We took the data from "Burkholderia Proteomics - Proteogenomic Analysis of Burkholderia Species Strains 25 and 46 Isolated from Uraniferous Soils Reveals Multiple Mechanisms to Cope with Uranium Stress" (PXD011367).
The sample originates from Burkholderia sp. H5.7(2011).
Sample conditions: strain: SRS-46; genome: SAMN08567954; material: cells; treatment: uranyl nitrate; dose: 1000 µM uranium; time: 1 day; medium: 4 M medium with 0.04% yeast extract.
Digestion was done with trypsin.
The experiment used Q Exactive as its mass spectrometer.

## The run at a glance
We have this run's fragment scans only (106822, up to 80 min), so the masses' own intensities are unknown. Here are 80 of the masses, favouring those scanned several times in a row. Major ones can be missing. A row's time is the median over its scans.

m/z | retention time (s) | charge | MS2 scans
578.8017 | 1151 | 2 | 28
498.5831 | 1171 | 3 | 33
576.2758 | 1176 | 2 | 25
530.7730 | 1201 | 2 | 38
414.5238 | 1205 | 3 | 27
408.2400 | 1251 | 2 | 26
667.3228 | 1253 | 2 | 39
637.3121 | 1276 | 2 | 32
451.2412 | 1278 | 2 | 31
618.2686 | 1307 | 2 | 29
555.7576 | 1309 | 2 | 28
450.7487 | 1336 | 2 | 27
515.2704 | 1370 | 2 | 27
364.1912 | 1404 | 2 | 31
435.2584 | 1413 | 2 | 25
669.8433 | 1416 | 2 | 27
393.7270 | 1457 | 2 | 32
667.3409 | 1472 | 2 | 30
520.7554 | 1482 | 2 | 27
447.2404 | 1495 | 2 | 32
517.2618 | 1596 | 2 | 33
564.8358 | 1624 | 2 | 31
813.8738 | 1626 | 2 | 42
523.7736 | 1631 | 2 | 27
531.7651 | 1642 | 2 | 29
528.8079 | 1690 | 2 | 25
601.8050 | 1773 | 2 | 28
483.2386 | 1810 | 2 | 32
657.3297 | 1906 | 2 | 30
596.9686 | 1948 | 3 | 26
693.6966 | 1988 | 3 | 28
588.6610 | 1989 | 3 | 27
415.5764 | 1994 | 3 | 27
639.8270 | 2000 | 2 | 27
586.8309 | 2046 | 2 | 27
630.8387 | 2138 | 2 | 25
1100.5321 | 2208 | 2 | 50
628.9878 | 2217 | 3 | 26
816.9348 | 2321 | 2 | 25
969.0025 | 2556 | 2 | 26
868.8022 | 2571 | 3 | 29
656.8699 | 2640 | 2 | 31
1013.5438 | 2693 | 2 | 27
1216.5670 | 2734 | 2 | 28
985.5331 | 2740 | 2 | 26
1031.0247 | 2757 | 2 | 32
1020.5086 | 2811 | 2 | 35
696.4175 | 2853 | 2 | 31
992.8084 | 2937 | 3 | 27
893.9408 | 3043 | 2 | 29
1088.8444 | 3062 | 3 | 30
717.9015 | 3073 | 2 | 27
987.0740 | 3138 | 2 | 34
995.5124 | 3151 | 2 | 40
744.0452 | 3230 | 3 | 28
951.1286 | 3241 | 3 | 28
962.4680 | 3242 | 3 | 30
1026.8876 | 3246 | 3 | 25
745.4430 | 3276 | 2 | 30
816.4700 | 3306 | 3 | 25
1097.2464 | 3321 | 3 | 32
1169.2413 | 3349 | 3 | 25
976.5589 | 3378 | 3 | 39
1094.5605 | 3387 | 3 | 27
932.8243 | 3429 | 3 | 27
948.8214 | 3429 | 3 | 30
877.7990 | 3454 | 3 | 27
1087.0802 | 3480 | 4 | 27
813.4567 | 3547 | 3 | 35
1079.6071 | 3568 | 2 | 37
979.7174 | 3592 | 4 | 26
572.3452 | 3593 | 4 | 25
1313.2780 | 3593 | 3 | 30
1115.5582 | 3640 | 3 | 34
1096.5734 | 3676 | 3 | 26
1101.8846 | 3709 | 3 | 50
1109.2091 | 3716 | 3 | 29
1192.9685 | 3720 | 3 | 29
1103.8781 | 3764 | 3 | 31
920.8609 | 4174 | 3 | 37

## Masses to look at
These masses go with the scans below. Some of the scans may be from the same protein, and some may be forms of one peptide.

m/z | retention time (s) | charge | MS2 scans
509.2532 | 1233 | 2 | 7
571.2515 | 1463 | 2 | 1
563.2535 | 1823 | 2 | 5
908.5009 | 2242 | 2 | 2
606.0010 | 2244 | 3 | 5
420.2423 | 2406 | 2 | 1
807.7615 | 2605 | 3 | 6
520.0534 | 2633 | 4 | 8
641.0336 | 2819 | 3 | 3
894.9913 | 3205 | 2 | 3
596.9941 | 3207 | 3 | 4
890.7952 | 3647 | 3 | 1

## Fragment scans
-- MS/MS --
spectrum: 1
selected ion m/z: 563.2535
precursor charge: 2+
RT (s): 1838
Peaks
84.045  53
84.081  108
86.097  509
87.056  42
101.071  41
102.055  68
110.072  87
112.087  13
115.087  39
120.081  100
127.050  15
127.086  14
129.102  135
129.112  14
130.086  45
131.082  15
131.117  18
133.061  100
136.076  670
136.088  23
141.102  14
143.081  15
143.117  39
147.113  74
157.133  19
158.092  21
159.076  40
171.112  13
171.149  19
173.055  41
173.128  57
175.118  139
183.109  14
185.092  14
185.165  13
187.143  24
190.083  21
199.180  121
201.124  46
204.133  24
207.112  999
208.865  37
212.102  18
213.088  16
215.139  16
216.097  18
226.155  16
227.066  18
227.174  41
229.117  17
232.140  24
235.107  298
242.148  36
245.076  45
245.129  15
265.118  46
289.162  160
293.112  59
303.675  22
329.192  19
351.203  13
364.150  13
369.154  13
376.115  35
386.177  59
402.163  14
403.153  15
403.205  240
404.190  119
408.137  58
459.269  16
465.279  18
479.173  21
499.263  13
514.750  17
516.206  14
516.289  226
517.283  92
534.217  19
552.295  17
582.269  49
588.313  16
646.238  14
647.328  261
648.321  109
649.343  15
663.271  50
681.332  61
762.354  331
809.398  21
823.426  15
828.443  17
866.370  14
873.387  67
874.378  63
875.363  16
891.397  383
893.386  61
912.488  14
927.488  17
Match: AYEDMINGGR 0.99
Source protein: GlcG protein (VL15_13960, A0A0J5X167, Burkholderia cepacia)
Fragment matches:
imm(E-H2O) 84.05
imm(L/I) 86.10
imm(N) 87.06
imm(E) 102.06
imm(R-NH3) 112.09
imm(R) 129.11
imm(Y) 136.08
y1-NH3 158.09
y1 175.12
a2 207.11
internal ED-H2O 227.07
y2 232.14
b2 235.11
internal ED 245.08
internal MI 245.13
internal YE-CO 265.12
y3 289.16
internal YE 293.11
b3 364.15
internal EDM 376.12
y4-NH3 386.18
y4 403.21
internal YED 408.14
b4 479.17
y5-NH3 499.26
y5 516.29
y6 647.33
y7 762.35
y8-H2O 873.39
y8-NH3 874.38
y8 891.40

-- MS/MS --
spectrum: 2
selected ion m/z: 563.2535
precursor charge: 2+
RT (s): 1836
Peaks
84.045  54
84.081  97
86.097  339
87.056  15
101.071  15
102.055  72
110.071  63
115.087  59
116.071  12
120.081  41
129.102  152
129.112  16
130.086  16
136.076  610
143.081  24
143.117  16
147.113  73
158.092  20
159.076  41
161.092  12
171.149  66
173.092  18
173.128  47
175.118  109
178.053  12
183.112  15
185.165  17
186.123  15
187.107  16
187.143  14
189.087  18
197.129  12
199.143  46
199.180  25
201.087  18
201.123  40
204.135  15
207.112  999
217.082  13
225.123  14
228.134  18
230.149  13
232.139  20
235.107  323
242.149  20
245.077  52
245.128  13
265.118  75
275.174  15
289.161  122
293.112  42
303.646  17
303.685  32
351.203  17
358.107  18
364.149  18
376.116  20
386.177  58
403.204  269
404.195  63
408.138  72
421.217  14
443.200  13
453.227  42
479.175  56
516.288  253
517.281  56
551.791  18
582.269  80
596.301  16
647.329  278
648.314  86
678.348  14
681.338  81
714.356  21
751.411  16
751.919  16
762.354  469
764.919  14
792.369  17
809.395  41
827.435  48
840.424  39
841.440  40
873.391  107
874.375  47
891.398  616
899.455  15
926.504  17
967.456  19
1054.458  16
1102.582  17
The same precursor as scan 1 and at about the same time. Shared peaks include scan 1's y1, y2, y3, y4, y5, y6, y7 and y8.
Match: AYEDMINGGR 0.99
Source protein: GlcG protein (VL15_13960, A0A0J5X167, Burkholderia cepacia)
Fragment matches:
imm(E-H2O) 84.05
imm(L/I) 86.10
imm(N) 87.06
imm(E) 102.06
imm(R) 129.11
imm(Y) 136.08
y1-NH3 158.09
y1 175.12
a2 207.11
internal ED-CO 217.08
internal IN 228.13
y2 232.14
b2 235.11
internal ED 245.08
internal YE-CO 265.12
y3 289.16
internal YE 293.11
internal EDM-H2O 358.11
b3 364.15
internal EDM 376.12
y4-NH3 386.18
y4 403.20
internal YED 408.14
b4 479.18
y5 516.29
y6 647.33
y7 762.35
y8-H2O 873.39
y8-NH3 874.38
y8 891.40
y9 1054.46

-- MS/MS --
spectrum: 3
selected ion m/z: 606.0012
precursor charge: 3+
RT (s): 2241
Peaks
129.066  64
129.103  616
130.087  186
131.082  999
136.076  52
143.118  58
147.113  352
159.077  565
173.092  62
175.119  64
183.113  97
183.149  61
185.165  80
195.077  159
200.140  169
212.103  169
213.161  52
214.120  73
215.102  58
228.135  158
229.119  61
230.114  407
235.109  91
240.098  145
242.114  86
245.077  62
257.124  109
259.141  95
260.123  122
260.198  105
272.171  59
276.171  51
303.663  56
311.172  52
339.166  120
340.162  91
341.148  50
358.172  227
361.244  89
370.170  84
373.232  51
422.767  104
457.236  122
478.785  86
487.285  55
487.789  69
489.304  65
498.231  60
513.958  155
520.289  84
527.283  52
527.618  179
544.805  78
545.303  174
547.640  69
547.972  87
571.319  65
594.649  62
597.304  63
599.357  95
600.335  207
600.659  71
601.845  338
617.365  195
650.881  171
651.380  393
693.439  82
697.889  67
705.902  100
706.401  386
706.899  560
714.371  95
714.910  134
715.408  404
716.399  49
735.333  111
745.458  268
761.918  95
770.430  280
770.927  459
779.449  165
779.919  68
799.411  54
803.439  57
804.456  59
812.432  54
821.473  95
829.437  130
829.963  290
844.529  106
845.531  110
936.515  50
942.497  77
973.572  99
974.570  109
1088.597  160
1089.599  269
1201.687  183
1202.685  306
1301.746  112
Match: SATQQVLDEVKQQTIK 0.99
Source protein: Toluene tolerance protein (WL73_08445, A0A119NFM6, Burkholderia ubonensis)
Fragment matches:
y1-H2O 129.10
y1-NH3 130.09
a2 131.08
y1 147.11
b2 159.08
b3-H2O 242.11
b3 260.12
y2 260.20
internal TQQ-H2O 340.16
internal TQQ 358.17
y3 361.24
b4-H2O 370.17
y6^2+ 373.23
y7^2+ 422.77
y8^2+ 487.29
y4 489.30
b5-H2O 498.23
y9^2+ 544.81
b6-H2O 597.30
y5-H2O 599.36
y5 617.37
y11^2+ 650.88
y12-H2O^2+ 705.90
y12-NH3^2+ 706.40
y12-NH3^2+ M+1 706.90
y12^2+ 714.91
y6 745.46
y13-NH3^2+ 770.43
y13-NH3^2+ M+1 770.93
y7 844.53
y7 M+1 845.53
y8 973.57
y8 M+1 974.57
y9 1088.60
y10 1201.69

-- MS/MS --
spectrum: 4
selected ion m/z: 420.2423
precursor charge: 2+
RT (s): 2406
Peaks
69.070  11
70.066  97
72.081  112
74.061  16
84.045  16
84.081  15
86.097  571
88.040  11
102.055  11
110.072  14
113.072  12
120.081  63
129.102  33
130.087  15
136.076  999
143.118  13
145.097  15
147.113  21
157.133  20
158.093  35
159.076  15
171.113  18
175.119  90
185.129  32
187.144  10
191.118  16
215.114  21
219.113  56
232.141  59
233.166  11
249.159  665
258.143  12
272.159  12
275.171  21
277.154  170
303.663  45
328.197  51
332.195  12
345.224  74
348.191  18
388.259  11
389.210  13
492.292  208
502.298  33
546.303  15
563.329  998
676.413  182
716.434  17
Match: YLAFLGR 0.99
Source protein: Glycosyltransferase family 4 protein (DPR02_26125, A0AAQ0JIL6, Burkholderia cepacia)
Fragment matches:
imm(L/I) 86.10
imm(F) 120.08
imm(Y) 136.08
internal LG-CO 143.12
internal LA-CO 157.13
y1-NH3 158.09
internal LG 171.11
y1 175.12
internal LA 185.13
internal AF-CO 191.12
y2-NH3 215.11
internal AF 219.11
y2 232.14
a2 249.16
b2 277.15
y3-NH3 328.20
internal LAF 332.20
y3 345.22
b3 348.19
y4 492.29
y5-NH3 546.30
y5 563.33
y6 676.41

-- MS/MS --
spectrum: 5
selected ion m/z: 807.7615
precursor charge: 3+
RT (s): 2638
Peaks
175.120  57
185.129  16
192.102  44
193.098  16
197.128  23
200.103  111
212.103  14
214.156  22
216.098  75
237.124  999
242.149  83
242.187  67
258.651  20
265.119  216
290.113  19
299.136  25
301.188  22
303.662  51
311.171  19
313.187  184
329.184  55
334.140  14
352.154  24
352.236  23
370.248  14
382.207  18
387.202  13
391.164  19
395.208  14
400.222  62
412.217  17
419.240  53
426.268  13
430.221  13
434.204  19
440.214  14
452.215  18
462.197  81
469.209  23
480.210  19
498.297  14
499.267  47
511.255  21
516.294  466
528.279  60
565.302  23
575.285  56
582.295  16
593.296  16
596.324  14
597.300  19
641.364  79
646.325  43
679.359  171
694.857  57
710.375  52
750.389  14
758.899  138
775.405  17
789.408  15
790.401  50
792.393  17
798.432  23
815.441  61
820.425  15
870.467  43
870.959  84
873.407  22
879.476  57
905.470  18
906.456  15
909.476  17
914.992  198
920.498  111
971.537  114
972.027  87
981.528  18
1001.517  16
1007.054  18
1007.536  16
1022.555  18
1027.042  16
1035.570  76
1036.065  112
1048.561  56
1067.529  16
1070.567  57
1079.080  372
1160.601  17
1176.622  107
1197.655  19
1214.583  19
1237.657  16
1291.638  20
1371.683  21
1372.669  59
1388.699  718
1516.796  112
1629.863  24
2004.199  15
Match: TYSGALAQLKPDQQIQYPPFR 0.50; or TYSGAIAQLKPDQQIQYPPFR 0.50
The sequence fits with Ile and with Leu.
Source protein: Toluene tolerance protein (WL73_08445, A0A119NFM6, Burkholderia ubonensis)
Fragment matches, assuming the first:
y1 175.12
internal AL 185.13
internal AQ 200.10
internal QL-CO 214.16
internal SGA 216.10
a2 237.12
internal QL 242.15
internal LK 242.19
y4^2+ 258.65
b2 265.12
internal LAQ 313.19
internal SGAL 329.18
b3-H2O 334.14
b3 352.15
internal QLK 370.25
b4-H2O 391.16
y3 419.24
a5 452.22
b5-H2O 462.20
internal PDQQ 469.21
b5 480.21
y4-NH3 499.27
y4 516.29
a6 565.30
b6-H2O 575.29
b6 593.30
y10^2+ 646.33
y5 679.36
y11^2+ 694.86
y12-NH3^2+ 750.39
y12^2+ 758.90
y6-NH3 790.40
b8 792.39
y13^2+ 815.44
y14-H2O^2+ 870.47
y14-NH3^2+ 870.96
y14^2+ 879.48
b9 905.47
y15^2+ 914.99
y7 920.50
y16^2+ 971.54
y17^2+ 1007.05
y18-NH3^2+ 1027.04
y18^2+ 1035.57
y18^2+ M+1 1036.07
y8 1048.56
y19-NH3^2+ 1070.57
y19^2+ 1079.08
y20^2+ 1160.60
y9 1176.62
y10 1291.64
y11-NH3 1371.68
y11 1388.70
y12 1516.80
y13 1629.86

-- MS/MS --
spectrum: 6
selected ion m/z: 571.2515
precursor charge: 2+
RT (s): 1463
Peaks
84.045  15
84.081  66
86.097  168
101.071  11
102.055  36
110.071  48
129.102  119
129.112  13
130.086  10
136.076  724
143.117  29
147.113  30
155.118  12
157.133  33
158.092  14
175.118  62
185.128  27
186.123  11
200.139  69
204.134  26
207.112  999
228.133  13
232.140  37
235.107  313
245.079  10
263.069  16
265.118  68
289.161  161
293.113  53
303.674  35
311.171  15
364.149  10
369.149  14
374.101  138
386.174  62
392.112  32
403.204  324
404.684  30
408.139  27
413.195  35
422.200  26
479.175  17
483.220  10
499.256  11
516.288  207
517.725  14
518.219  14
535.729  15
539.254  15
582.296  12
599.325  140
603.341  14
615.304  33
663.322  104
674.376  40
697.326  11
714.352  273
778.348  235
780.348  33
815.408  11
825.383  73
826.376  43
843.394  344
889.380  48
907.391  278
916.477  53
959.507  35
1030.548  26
Against scan 1, this peptide measures about 16.00 Da heavier. The peaks in common include scan 1's b2, b3, b4, y1, y2, y3, y4 and y5. Moved by the same mass: that scan's y6 to 663.32, y7 to 778.35, y8 to 907.39.
Match: AYEDM(ox)INGGR 0.99
Source protein: GlcG protein (VL15_13960, A0A0J5X167, Burkholderia cepacia)
Fragment matches:
imm(E-H2O) 84.05
imm(L/I) 86.10
imm(E) 102.06
imm(R) 129.11
imm(Y) 136.08
y1-NH3 158.09
y1 175.12
internal IN-CO 200.14
a2 207.11
internal IN 228.13
y2 232.14
b2 235.11
internal ED 245.08
internal DM(ox) 263.07
internal YE-CO 265.12
y3 289.16
internal YE 293.11
b3 364.15
internal EDM(ox)-H2O 374.10
y4-NH3 386.17
internal EDM(ox) 392.11
y4 403.20
internal YED 408.14
b4 479.18
y5-NH3 499.26
y5 516.29
y9^2+ 535.73
precursor-CH4SO^2+ 539.25
y6-CH4SO 599.33
y6 663.32
y7-CH4SO 714.35
y7 778.35
y8-CH4SO 843.39
y8-H2O 889.38
y8 907.39

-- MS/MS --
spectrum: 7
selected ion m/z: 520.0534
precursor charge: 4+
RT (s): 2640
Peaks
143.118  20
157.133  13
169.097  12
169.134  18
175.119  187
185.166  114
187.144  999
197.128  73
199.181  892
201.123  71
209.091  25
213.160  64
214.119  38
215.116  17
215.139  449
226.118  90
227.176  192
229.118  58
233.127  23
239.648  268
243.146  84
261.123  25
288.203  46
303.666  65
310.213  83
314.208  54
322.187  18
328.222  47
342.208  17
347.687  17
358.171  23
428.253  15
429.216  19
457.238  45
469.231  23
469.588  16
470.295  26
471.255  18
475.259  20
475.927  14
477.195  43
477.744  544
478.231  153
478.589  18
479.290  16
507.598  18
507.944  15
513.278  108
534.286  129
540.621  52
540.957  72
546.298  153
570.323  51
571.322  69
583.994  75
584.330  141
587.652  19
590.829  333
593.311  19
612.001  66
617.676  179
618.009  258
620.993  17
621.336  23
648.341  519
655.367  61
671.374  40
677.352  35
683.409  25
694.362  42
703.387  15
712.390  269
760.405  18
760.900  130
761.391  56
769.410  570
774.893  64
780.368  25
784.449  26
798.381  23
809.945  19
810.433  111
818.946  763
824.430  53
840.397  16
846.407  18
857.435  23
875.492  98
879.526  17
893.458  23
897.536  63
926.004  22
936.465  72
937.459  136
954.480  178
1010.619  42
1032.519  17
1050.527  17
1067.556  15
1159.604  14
Match: IITIVNKDILPYTDFRR 0.99
Source protein: Toluene tolerance protein (WL73_08445, A0A119NFM6, Burkholderia ubonensis)
Fragment matches:
y1 175.12
internal IV-CO 185.17
internal IT-CO 187.14
internal IT-H2O 197.13
a2 199.18
internal DI-CO 201.12
internal IV 213.16
internal VN 214.12
internal IT 215.14
b2 227.18
internal DI 229.12
internal PY-CO 233.13
y3^2+ 239.65
internal NK 243.15
internal PY 261.12
b3-H2O 310.21
internal TIV 314.21
b3 328.22
y5^2+ 347.69
internal NKD 358.17
internal TIVN 428.25
y6^2+ 429.22
internal VNKD 457.24
y7-NH3^2+ 469.23
internal KDIL 470.30
internal NKDI 471.26
y11^3+ 475.26
internal PYTD 477.20
y7^2+ 477.74
y12^3+ 513.28
y8^2+ 534.29
y13^3+ 546.30
y14^3+ 583.99
y14^3+ M+1 584.33
y9^2+ 590.83
y4 593.31
y15^3+ 617.68
y15^3+ M+1 618.01
y10^2+ 648.34
y16^3+ 655.37
b12-H2O^2+ 683.41
y5 694.36
y11-H2O^2+ 703.39
y11^2+ 712.39
y12-H2O^2+ 760.41
y12-NH3^2+ 760.90
y12^2+ 769.41
internal PYTDFR 780.37
y13-H2O^2+ 809.95
y13-NH3^2+ 810.43
y13^2+ 818.95
y6-NH3 840.40
y6 857.44
y14^2+ 875.49
b8-H2O 879.53
b8 897.54
y15^2+ 926.00
y7-H2O 936.47
y7-NH3 937.46
y7 954.48
b9 1010.62
y8-NH3 1050.53
y8 1067.56

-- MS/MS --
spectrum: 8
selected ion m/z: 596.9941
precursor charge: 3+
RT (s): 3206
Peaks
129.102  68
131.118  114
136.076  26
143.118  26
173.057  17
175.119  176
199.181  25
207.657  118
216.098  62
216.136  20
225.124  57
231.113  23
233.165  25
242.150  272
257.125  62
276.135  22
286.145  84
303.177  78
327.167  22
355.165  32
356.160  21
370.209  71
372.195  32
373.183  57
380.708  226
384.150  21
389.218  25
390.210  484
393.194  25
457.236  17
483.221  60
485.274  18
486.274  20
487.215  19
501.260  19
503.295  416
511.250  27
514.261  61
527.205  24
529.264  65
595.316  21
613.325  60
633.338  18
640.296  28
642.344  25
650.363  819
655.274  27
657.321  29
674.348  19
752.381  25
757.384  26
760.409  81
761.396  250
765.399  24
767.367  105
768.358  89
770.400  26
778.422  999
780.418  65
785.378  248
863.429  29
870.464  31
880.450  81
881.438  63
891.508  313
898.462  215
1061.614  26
Match: IQQSGVDGLIQFLSQR 0.99
Source protein: a variant or close relative of Toluene tolerance protein (WL73_08445, A0A119NFM6, Burkholderia ubonensis)
Fragment matches:
internal DG 173.06
y1 175.12
internal QS 216.10
b2-NH3 225.12
b2 242.15
internal QQ 257.13
internal QF 276.14
y2 303.18
b3 370.21
y3-H2O 372.20
y3-NH3 373.18
y6-H2O^2+ 380.71
internal IQF 389.22
y3 390.21
b4 457.24
y4 503.30
b5 514.26
b6-H2O 595.32
b6 613.33
y5-NH3 633.34
y5 650.36
a8 757.38
y6-H2O 760.41
y6-NH3 761.40
y14-H2O^2+ 765.40
b8-H2O 767.37
b8-NH3 768.36
y6 778.42
b8 785.38
a9 870.46
b9-H2O 880.45
b9-NH3 881.44
y7 891.51
b9 898.46
y9 1061.61

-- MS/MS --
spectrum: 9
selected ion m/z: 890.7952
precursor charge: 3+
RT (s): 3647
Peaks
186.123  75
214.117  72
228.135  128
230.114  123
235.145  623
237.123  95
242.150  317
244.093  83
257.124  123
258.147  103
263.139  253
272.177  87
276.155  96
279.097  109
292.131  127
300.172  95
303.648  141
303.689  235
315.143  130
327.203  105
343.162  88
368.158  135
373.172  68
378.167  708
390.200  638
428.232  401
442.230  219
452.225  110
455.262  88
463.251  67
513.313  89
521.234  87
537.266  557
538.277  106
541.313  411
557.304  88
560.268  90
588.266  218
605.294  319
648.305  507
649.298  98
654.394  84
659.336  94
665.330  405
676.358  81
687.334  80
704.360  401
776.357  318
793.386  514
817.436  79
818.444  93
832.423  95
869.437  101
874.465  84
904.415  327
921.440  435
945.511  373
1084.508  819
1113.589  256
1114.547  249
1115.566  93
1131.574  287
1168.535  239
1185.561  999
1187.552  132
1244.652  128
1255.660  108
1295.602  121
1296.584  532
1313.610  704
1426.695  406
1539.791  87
Match: VYDLNVLGAWLIQTYQQQFNEK 0.99
Source protein: Toluene tolerance protein (WL73_08445, A0A119NFM6, Burkholderia ubonensis)
Fragment matches:
internal NV-CO 186.12
internal NV 214.12
internal LN 228.14
internal QT 230.11
a2 235.15
internal IQ 242.15
internal NE 244.09
internal QQ 257.12
y2-H2O 258.15
b2 263.14
internal WL-CO 272.18
y2 276.16
internal YD 279.10
internal YQ 292.13
internal WL 300.17
internal GAW 315.14
internal LNV 327.20
internal DLN 343.16
y3-NH3 373.17
b3 378.17
y3 390.20
internal LGAW 428.23
internal DLNV 442.23
y7-H2O^2+ 452.23
internal QTYQ 521.23
y4 537.27
internal WLIQ 541.31
b5-NH3 588.27
b5 605.29
y5-NH3 648.31
y5 665.33
b6-NH3 687.33
b6 704.36
y6-NH3 776.36
y6 793.39
b7 817.44
b8 874.47
y7-NH3 904.42
y7 921.44
b9 945.51
y8 1084.51
b10-H2O 1113.59
b10-NH3 1114.55
b10 1131.57
y9-NH3 1168.54
y9 1185.56
b11 1244.65
y10-H2O 1295.60
y10-NH3 1296.58
y10 1313.61
y11 1426.70
y12 1539.79

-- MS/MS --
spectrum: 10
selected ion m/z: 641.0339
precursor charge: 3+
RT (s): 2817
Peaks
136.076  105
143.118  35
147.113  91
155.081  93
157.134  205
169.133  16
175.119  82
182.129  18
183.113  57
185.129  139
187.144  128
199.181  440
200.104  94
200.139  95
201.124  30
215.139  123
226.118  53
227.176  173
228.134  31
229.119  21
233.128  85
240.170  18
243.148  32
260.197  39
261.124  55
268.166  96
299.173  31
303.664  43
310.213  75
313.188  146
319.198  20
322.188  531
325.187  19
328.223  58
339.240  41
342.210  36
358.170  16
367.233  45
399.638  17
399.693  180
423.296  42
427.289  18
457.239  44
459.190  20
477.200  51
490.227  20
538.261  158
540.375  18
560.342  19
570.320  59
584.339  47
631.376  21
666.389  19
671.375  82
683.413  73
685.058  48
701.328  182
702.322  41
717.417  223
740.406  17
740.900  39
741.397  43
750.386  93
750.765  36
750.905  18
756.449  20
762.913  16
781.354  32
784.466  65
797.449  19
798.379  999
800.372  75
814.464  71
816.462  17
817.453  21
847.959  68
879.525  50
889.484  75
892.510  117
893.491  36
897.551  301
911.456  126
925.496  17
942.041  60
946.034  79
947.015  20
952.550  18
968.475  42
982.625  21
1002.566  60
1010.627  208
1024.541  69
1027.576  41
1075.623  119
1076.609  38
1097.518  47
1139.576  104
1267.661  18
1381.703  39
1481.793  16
Compared with scan 7, this peptide measures about 156.10 Da lighter. The peaks in common include that scan's b2, b3, b8, b9 and y1. Shifted by that mass, divided by the ion's charge: scan 7's y5 to 538.26 (y4 here), y6 to 701.33 (y5 here), y7 to 798.38 (y6 here), y7^2+ to 399.69 (y6^2+ here), y8 to 911.46 (y7 here).
Match: IITIVNKDILPYTDFR 0.99
Source protein: Toluene tolerance protein (WL73_08445, A0A119NFM6, Burkholderia ubonensis)
Fragment matches:
imm(Y) 136.08
y1 175.12
internal IT-CO 187.14
a2 199.18
internal DI-CO 201.12
internal IT 215.14
b2 227.18
internal DI 229.12
internal NK 243.15
y4-NH3^2+ 261.12
b3-H2O 310.21
y2 322.19
b3 328.22
internal NKD 358.17
y6^2+ 399.69
b4-H2O 423.30
internal ITIV 427.29
internal VNKD 457.24
internal PYTD 477.20
y4 538.26
b5 540.38
b12-H2O^2+ 683.41
y5 701.33
y12^2+ 740.90
y12^2+ M+1 741.40
y6-NH3 781.35
y13^2+ 797.45
y6 798.38
y14^2+ 847.96
b8-H2O 879.53
b8 897.55
y7 911.46
a9 982.63
b9 1010.63
y8 1024.54
y9 1139.58
y10 1267.66
y11 1381.70

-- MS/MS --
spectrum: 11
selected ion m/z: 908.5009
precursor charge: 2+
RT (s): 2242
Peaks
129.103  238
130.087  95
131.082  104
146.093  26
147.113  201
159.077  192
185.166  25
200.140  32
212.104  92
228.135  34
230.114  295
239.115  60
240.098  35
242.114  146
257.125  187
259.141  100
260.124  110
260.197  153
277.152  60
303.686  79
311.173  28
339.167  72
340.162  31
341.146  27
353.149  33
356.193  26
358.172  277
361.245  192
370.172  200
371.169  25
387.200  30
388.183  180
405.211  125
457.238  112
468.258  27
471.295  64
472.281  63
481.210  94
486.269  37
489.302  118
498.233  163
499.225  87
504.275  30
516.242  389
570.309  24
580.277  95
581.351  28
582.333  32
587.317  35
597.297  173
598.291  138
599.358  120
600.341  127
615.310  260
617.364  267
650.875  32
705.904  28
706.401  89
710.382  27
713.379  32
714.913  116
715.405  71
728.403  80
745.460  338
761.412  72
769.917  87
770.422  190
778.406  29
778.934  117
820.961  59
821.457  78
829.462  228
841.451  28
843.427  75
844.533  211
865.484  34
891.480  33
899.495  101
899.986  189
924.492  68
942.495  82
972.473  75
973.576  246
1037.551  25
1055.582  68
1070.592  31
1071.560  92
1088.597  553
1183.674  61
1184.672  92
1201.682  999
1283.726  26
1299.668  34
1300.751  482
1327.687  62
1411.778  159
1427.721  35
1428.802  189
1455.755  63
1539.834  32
Same neutral mass as scan 3, in a different charge state and at about the same time. Recurring here: scan 3's y5, y6, y7, y8, y9, y10, y11^2+ and y12^2+.
Match: SATQQVLDEVKQQTIK 0.99
Source protein: Toluene tolerance protein (WL73_08445, A0A119NFM6, Burkholderia ubonensis)
Fragment matches:
y1-H2O 129.10
y1-NH3 130.09
a2 131.08
y1 147.11
b2 159.08
internal QV-CO 200.14
internal TQ-H2O 212.10
internal QV 228.14
internal TQ 230.11
b3-H2O 242.11
internal QQ 257.13
b3 260.12
y2 260.20
internal TQQ-H2O 340.16
internal QQV 356.19
internal TQQ 358.17
y3 361.25
b4-H2O 370.17
b4 388.18
internal TQQV 457.24
y4-H2O 471.30
y4-NH3 472.28
internal KQQT 486.27
y4 489.30
b5-H2O 498.23
b5 516.24
a6 587.32
b6-H2O 597.30
b6-NH3 598.29
y5-H2O 599.36
y5-NH3 600.34
b6 615.31
y5 617.36
y11^2+ 650.88
y12-H2O^2+ 705.90
y12-NH3^2+ 706.40
b7-H2O 710.38
y12^2+ 714.91
b7 728.40
y6 745.46
y13-NH3^2+ 770.42
y13^2+ 778.93
y14^2+ 829.46
b8 843.43
y7 844.53
precursor-H2O^2+ 899.50
precursor-NH3^2+ 899.99
b9 972.47
y8 973.58
y9-H2O 1070.59
y9-NH3 1071.56
y9 1088.60
y10-H2O 1183.67
y10 1201.68
y11-NH3 1283.73
y11 1300.75
b12 1327.69
y12-NH3 1411.78
y12 1428.80
b13 1455.76
y13-NH3 1539.83

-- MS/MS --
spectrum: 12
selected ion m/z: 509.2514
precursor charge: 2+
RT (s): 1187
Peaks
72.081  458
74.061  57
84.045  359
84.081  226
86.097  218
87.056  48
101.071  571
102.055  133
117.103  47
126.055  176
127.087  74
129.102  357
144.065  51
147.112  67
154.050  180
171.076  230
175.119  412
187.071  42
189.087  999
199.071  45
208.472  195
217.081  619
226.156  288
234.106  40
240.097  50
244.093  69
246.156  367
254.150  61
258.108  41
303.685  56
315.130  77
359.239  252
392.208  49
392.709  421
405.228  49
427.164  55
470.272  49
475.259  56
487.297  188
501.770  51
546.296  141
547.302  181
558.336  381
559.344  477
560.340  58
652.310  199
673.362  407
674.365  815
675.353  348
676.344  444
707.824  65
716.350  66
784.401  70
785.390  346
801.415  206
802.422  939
Match: SEQDAQIAR 0.99
Source protein: GlcG protein (VL15_13960, A0A0J5X167, Burkholderia cepacia)
Fragment matches:
imm(E-H2O) 84.05
imm(L/I) 86.10
imm(Q) 101.07
imm(E) 102.06
y1 175.12
a2 189.09
b2-H2O 199.07
b2 217.08
y2 246.16
internal QDA 315.13
y3 359.24
y7-H2O^2+ 392.21
y4-NH3 470.27
y4 487.30
y5 558.34
y6 673.36
y7 801.42

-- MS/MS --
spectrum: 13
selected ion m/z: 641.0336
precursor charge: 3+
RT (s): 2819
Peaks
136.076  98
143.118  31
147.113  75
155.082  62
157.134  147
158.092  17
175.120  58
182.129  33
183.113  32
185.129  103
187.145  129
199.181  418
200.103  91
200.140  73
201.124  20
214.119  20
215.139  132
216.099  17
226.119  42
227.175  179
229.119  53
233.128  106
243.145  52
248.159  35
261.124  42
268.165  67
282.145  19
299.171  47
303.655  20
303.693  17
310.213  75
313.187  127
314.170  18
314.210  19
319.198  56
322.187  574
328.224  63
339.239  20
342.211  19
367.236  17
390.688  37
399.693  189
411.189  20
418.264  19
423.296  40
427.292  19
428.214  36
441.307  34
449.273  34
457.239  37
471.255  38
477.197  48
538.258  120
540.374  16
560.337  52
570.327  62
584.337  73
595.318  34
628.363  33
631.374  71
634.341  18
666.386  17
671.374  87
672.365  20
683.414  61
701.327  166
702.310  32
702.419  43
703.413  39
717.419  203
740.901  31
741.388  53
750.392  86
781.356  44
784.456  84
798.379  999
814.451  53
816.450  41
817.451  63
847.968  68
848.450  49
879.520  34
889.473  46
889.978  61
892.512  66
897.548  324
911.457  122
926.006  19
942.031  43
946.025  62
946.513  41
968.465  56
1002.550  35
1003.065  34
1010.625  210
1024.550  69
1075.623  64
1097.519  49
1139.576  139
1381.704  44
Same precursor as scan 10 and at about the same time. Recurring here: that scan's y6, y6^2+, y7, y8, y9, y11, y12^2+ and y14^2+.
Match: IITIVNKDILPYTDFR 0.99
Source protein: Toluene tolerance protein (WL73_08445, A0A119NFM6, Burkholderia ubonensis)
Fragment matches:
imm(Y) 136.08
y1-NH3 158.09
y1 175.12
internal IT-CO 187.15
a2 199.18
internal DI-CO 201.12
internal VN 214.12
internal IT 215.14
b2 227.18
internal DI 229.12
internal NK 243.15
y4-NH3^2+ 261.12
b3-H2O 310.21
internal TIV 314.21
y2 322.19
b3 328.22
internal VNK 342.21
y6-H2O^2+ 390.69
y6^2+ 399.69
b4-H2O 423.30
internal ITIV 427.29
b4 441.31
b8^2+ 449.27
internal VNKD 457.24
internal NKDI 471.26
internal PYTD 477.20
y4 538.26
b5 540.37
y10^2+ 634.34
b12-H2O^2+ 683.41
y5 701.33
y12^2+ 740.90
y6-NH3 781.36
y6 798.38
y14^2+ 847.97
b8-H2O 879.52
b8 897.55
y7 911.46
b9 1010.63
y8 1024.55
y9 1139.58
y11 1381.70

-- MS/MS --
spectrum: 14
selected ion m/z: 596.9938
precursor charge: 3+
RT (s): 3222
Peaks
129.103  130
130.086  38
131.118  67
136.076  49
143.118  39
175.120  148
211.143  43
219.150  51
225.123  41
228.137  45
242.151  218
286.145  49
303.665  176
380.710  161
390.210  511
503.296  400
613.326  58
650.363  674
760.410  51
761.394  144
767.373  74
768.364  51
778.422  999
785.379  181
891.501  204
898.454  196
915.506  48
Same precursor as scan 8 and at about the same time. Recurring here: scan 8's b8, b9, y1, y3, y4, y5, y6 and y7.
Match: IQQSGVDGLIQFLSQR 0.99
Source protein: a variant or close relative of Toluene tolerance protein (WL73_08445, A0A119NFM6, Burkholderia ubonensis)
Fragment matches:
y1 175.12
b2-NH3 225.12
b2 242.15
y6-H2O^2+ 380.71
y3 390.21
y4 503.30
b6 613.33
y5 650.36
y6-H2O 760.41
y6-NH3 761.39
b8-H2O 767.37
b8-NH3 768.36
y6 778.42
b8 785.38
y7 891.50
b9 898.45

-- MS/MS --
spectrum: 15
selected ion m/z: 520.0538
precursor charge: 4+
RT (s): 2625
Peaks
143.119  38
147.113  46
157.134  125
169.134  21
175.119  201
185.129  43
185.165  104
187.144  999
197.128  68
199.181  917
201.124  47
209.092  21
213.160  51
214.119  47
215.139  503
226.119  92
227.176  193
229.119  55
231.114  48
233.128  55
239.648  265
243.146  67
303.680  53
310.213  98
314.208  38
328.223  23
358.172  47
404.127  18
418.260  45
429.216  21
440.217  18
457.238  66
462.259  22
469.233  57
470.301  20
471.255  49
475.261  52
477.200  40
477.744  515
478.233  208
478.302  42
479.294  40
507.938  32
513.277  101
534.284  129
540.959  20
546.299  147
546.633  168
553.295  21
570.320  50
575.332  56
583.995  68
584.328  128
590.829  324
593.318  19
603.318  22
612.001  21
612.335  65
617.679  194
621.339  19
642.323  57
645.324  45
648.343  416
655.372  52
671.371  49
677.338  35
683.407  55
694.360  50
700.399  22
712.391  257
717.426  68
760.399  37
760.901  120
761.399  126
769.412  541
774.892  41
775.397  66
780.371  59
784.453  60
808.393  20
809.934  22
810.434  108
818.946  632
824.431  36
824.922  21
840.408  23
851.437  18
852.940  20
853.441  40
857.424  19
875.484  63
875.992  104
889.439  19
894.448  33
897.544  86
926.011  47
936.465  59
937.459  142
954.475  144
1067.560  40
Same precursor as scan 7 and at about the same time. Shared peaks include scan 7's y12^3+, y13^2+, y13^3+, y14^2+, y14^3+, y15^2+, y15^3+ and y16^3+.
Match: IITIVNKDILPYTDFRR 0.99
Source protein: Toluene tolerance protein (WL73_08445, A0A119NFM6, Burkholderia ubonensis)
Fragment matches:
y1 175.12
internal IV-CO 185.17
internal IT-CO 187.14
internal IT-H2O 197.13
a2 199.18
internal DI-CO 201.12
internal IV 213.16
internal VN 214.12
internal IT 215.14
b2 227.18
internal DI 229.12
y3^2+ 239.65
internal NK 243.15
b3-H2O 310.21
internal TIV 314.21
b3 328.22
internal NKD 358.17
y6^2+ 429.22
internal VNKD 457.24
y7-NH3^2+ 469.23
internal KDIL 470.30
internal NKDI 471.26
y11^3+ 475.26
internal PYTD 477.20
y7^2+ 477.74
y12^3+ 513.28
y8^2+ 534.28
y13^3+ 546.30
y13^3+ M+1 546.63
y14^3+ 584.00
y14^3+ M+1 584.33
y9^2+ 590.83
y4 593.32
y15^3+ 617.68
y10^2+ 648.34
y16^3+ 655.37
y5-NH3 677.34
b12-H2O^2+ 683.41
y5 694.36
y11^2+ 712.39
y12-H2O^2+ 760.40
y12-NH3^2+ 760.90
y12-NH3^2+ M+1 761.40
y12^2+ 769.41
internal PYTDFR 780.37
y13-H2O^2+ 809.93
y13-NH3^2+ 810.43
y13^2+ 818.95
y6-NH3 840.41
y6 857.42
y14^2+ 875.48
y14^2+ M+1 875.99
b8 897.54
y15^2+ 926.01
y7-H2O 936.47
y7-NH3 937.46
y7 954.48
y8 1067.56

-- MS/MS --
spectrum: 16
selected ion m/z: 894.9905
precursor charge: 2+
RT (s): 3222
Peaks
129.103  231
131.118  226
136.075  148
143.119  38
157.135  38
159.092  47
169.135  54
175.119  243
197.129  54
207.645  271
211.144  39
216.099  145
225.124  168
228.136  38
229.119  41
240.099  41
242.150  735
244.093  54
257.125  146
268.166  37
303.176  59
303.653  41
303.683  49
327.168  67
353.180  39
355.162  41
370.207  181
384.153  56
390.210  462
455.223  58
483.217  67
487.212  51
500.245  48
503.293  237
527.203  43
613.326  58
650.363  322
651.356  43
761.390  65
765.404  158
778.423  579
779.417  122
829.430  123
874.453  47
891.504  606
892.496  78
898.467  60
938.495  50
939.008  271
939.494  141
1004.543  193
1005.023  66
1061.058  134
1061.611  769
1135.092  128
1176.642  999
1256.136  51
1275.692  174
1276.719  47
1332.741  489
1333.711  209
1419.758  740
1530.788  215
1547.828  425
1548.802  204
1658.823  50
Same neutral mass as scan 8, at another charge and at about the same time. Recurring here: that scan's y1, y2, y3, y4, y5, y6, y7 and y9.
Match: IQQSGVDGLIQFLSQR 0.99
Source protein: a variant or close relative of Toluene tolerance protein (WL73_08445, A0A119NFM6, Burkholderia ubonensis)
Fragment matches:
y1 175.12
internal QS 216.10
b2-NH3 225.12
b2 242.15
internal QQ 257.13
y2 303.18
b3-NH3 353.18
b3 370.21
y3 390.21
y4 503.29
b6 613.33
y5 650.36
y6-NH3 761.39
y14-H2O^2+ 765.40
y6 778.42
y15-H2O^2+ 829.43
y7 891.50
b9 898.47
y9 1061.61
y10 1176.64
y11 1275.69
y12 1332.74
y13 1419.76
y14-NH3 1530.79
y14 1547.83

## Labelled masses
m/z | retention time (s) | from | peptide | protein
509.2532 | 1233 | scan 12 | SEQDAQIAR | GlcG protein (A0A0J5X167)
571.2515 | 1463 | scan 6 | AYEDM(ox)INGGR | GlcG protein (A0A0J5X167)
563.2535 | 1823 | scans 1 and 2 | AYEDMINGGR | GlcG protein (A0A0J5X167)
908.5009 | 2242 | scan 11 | SATQQVLDEVKQQTIK | Toluene tolerance protein (A0A119NFM6)
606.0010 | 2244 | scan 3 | SATQQVLDEVKQQTIK | Toluene tolerance protein (A0A119NFM6)
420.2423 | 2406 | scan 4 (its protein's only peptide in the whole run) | YLAFLGR | Glycosyltransferase family 4 protein (A0AAQ0JIL6) (rests on one peptide)
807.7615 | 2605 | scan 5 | TYSGALAQLKPDQQIQYPPFR (I or L uncertain) | Toluene tolerance protein (A0A119NFM6)
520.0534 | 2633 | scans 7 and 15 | IITIVNKDILPYTDFRR | Toluene tolerance protein (A0A119NFM6)
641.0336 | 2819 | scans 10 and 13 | IITIVNKDILPYTDFR | Toluene tolerance protein (A0A119NFM6)
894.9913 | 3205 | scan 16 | IQQSGVDGLIQFLSQR | a variant or close relative of Toluene tolerance protein (A0A119NFM6)
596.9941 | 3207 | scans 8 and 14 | IQQSGVDGLIQFLSQR | a variant or close relative of Toluene tolerance protein (A0A119NFM6)
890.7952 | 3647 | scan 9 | VYDLNVLGAWLIQTYQQQFNEK | Toluene tolerance protein (A0A119NFM6)

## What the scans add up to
- Scans 1, 2, 6 and 12: 2 peptides of GlcG protein (VL15_13960, A0A0J5X167, Burkholderia cepacia). These scans cover residues 74-83 and 118-126 of its 134 residues.
- Scans 3, 5, 7, 8, 9, 10, 11, 13, 14, 15 and 16: 6 peptides of Toluene tolerance protein (WL73_08445, A0A119NFM6, Burkholderia ubonensis) or of its close relatives.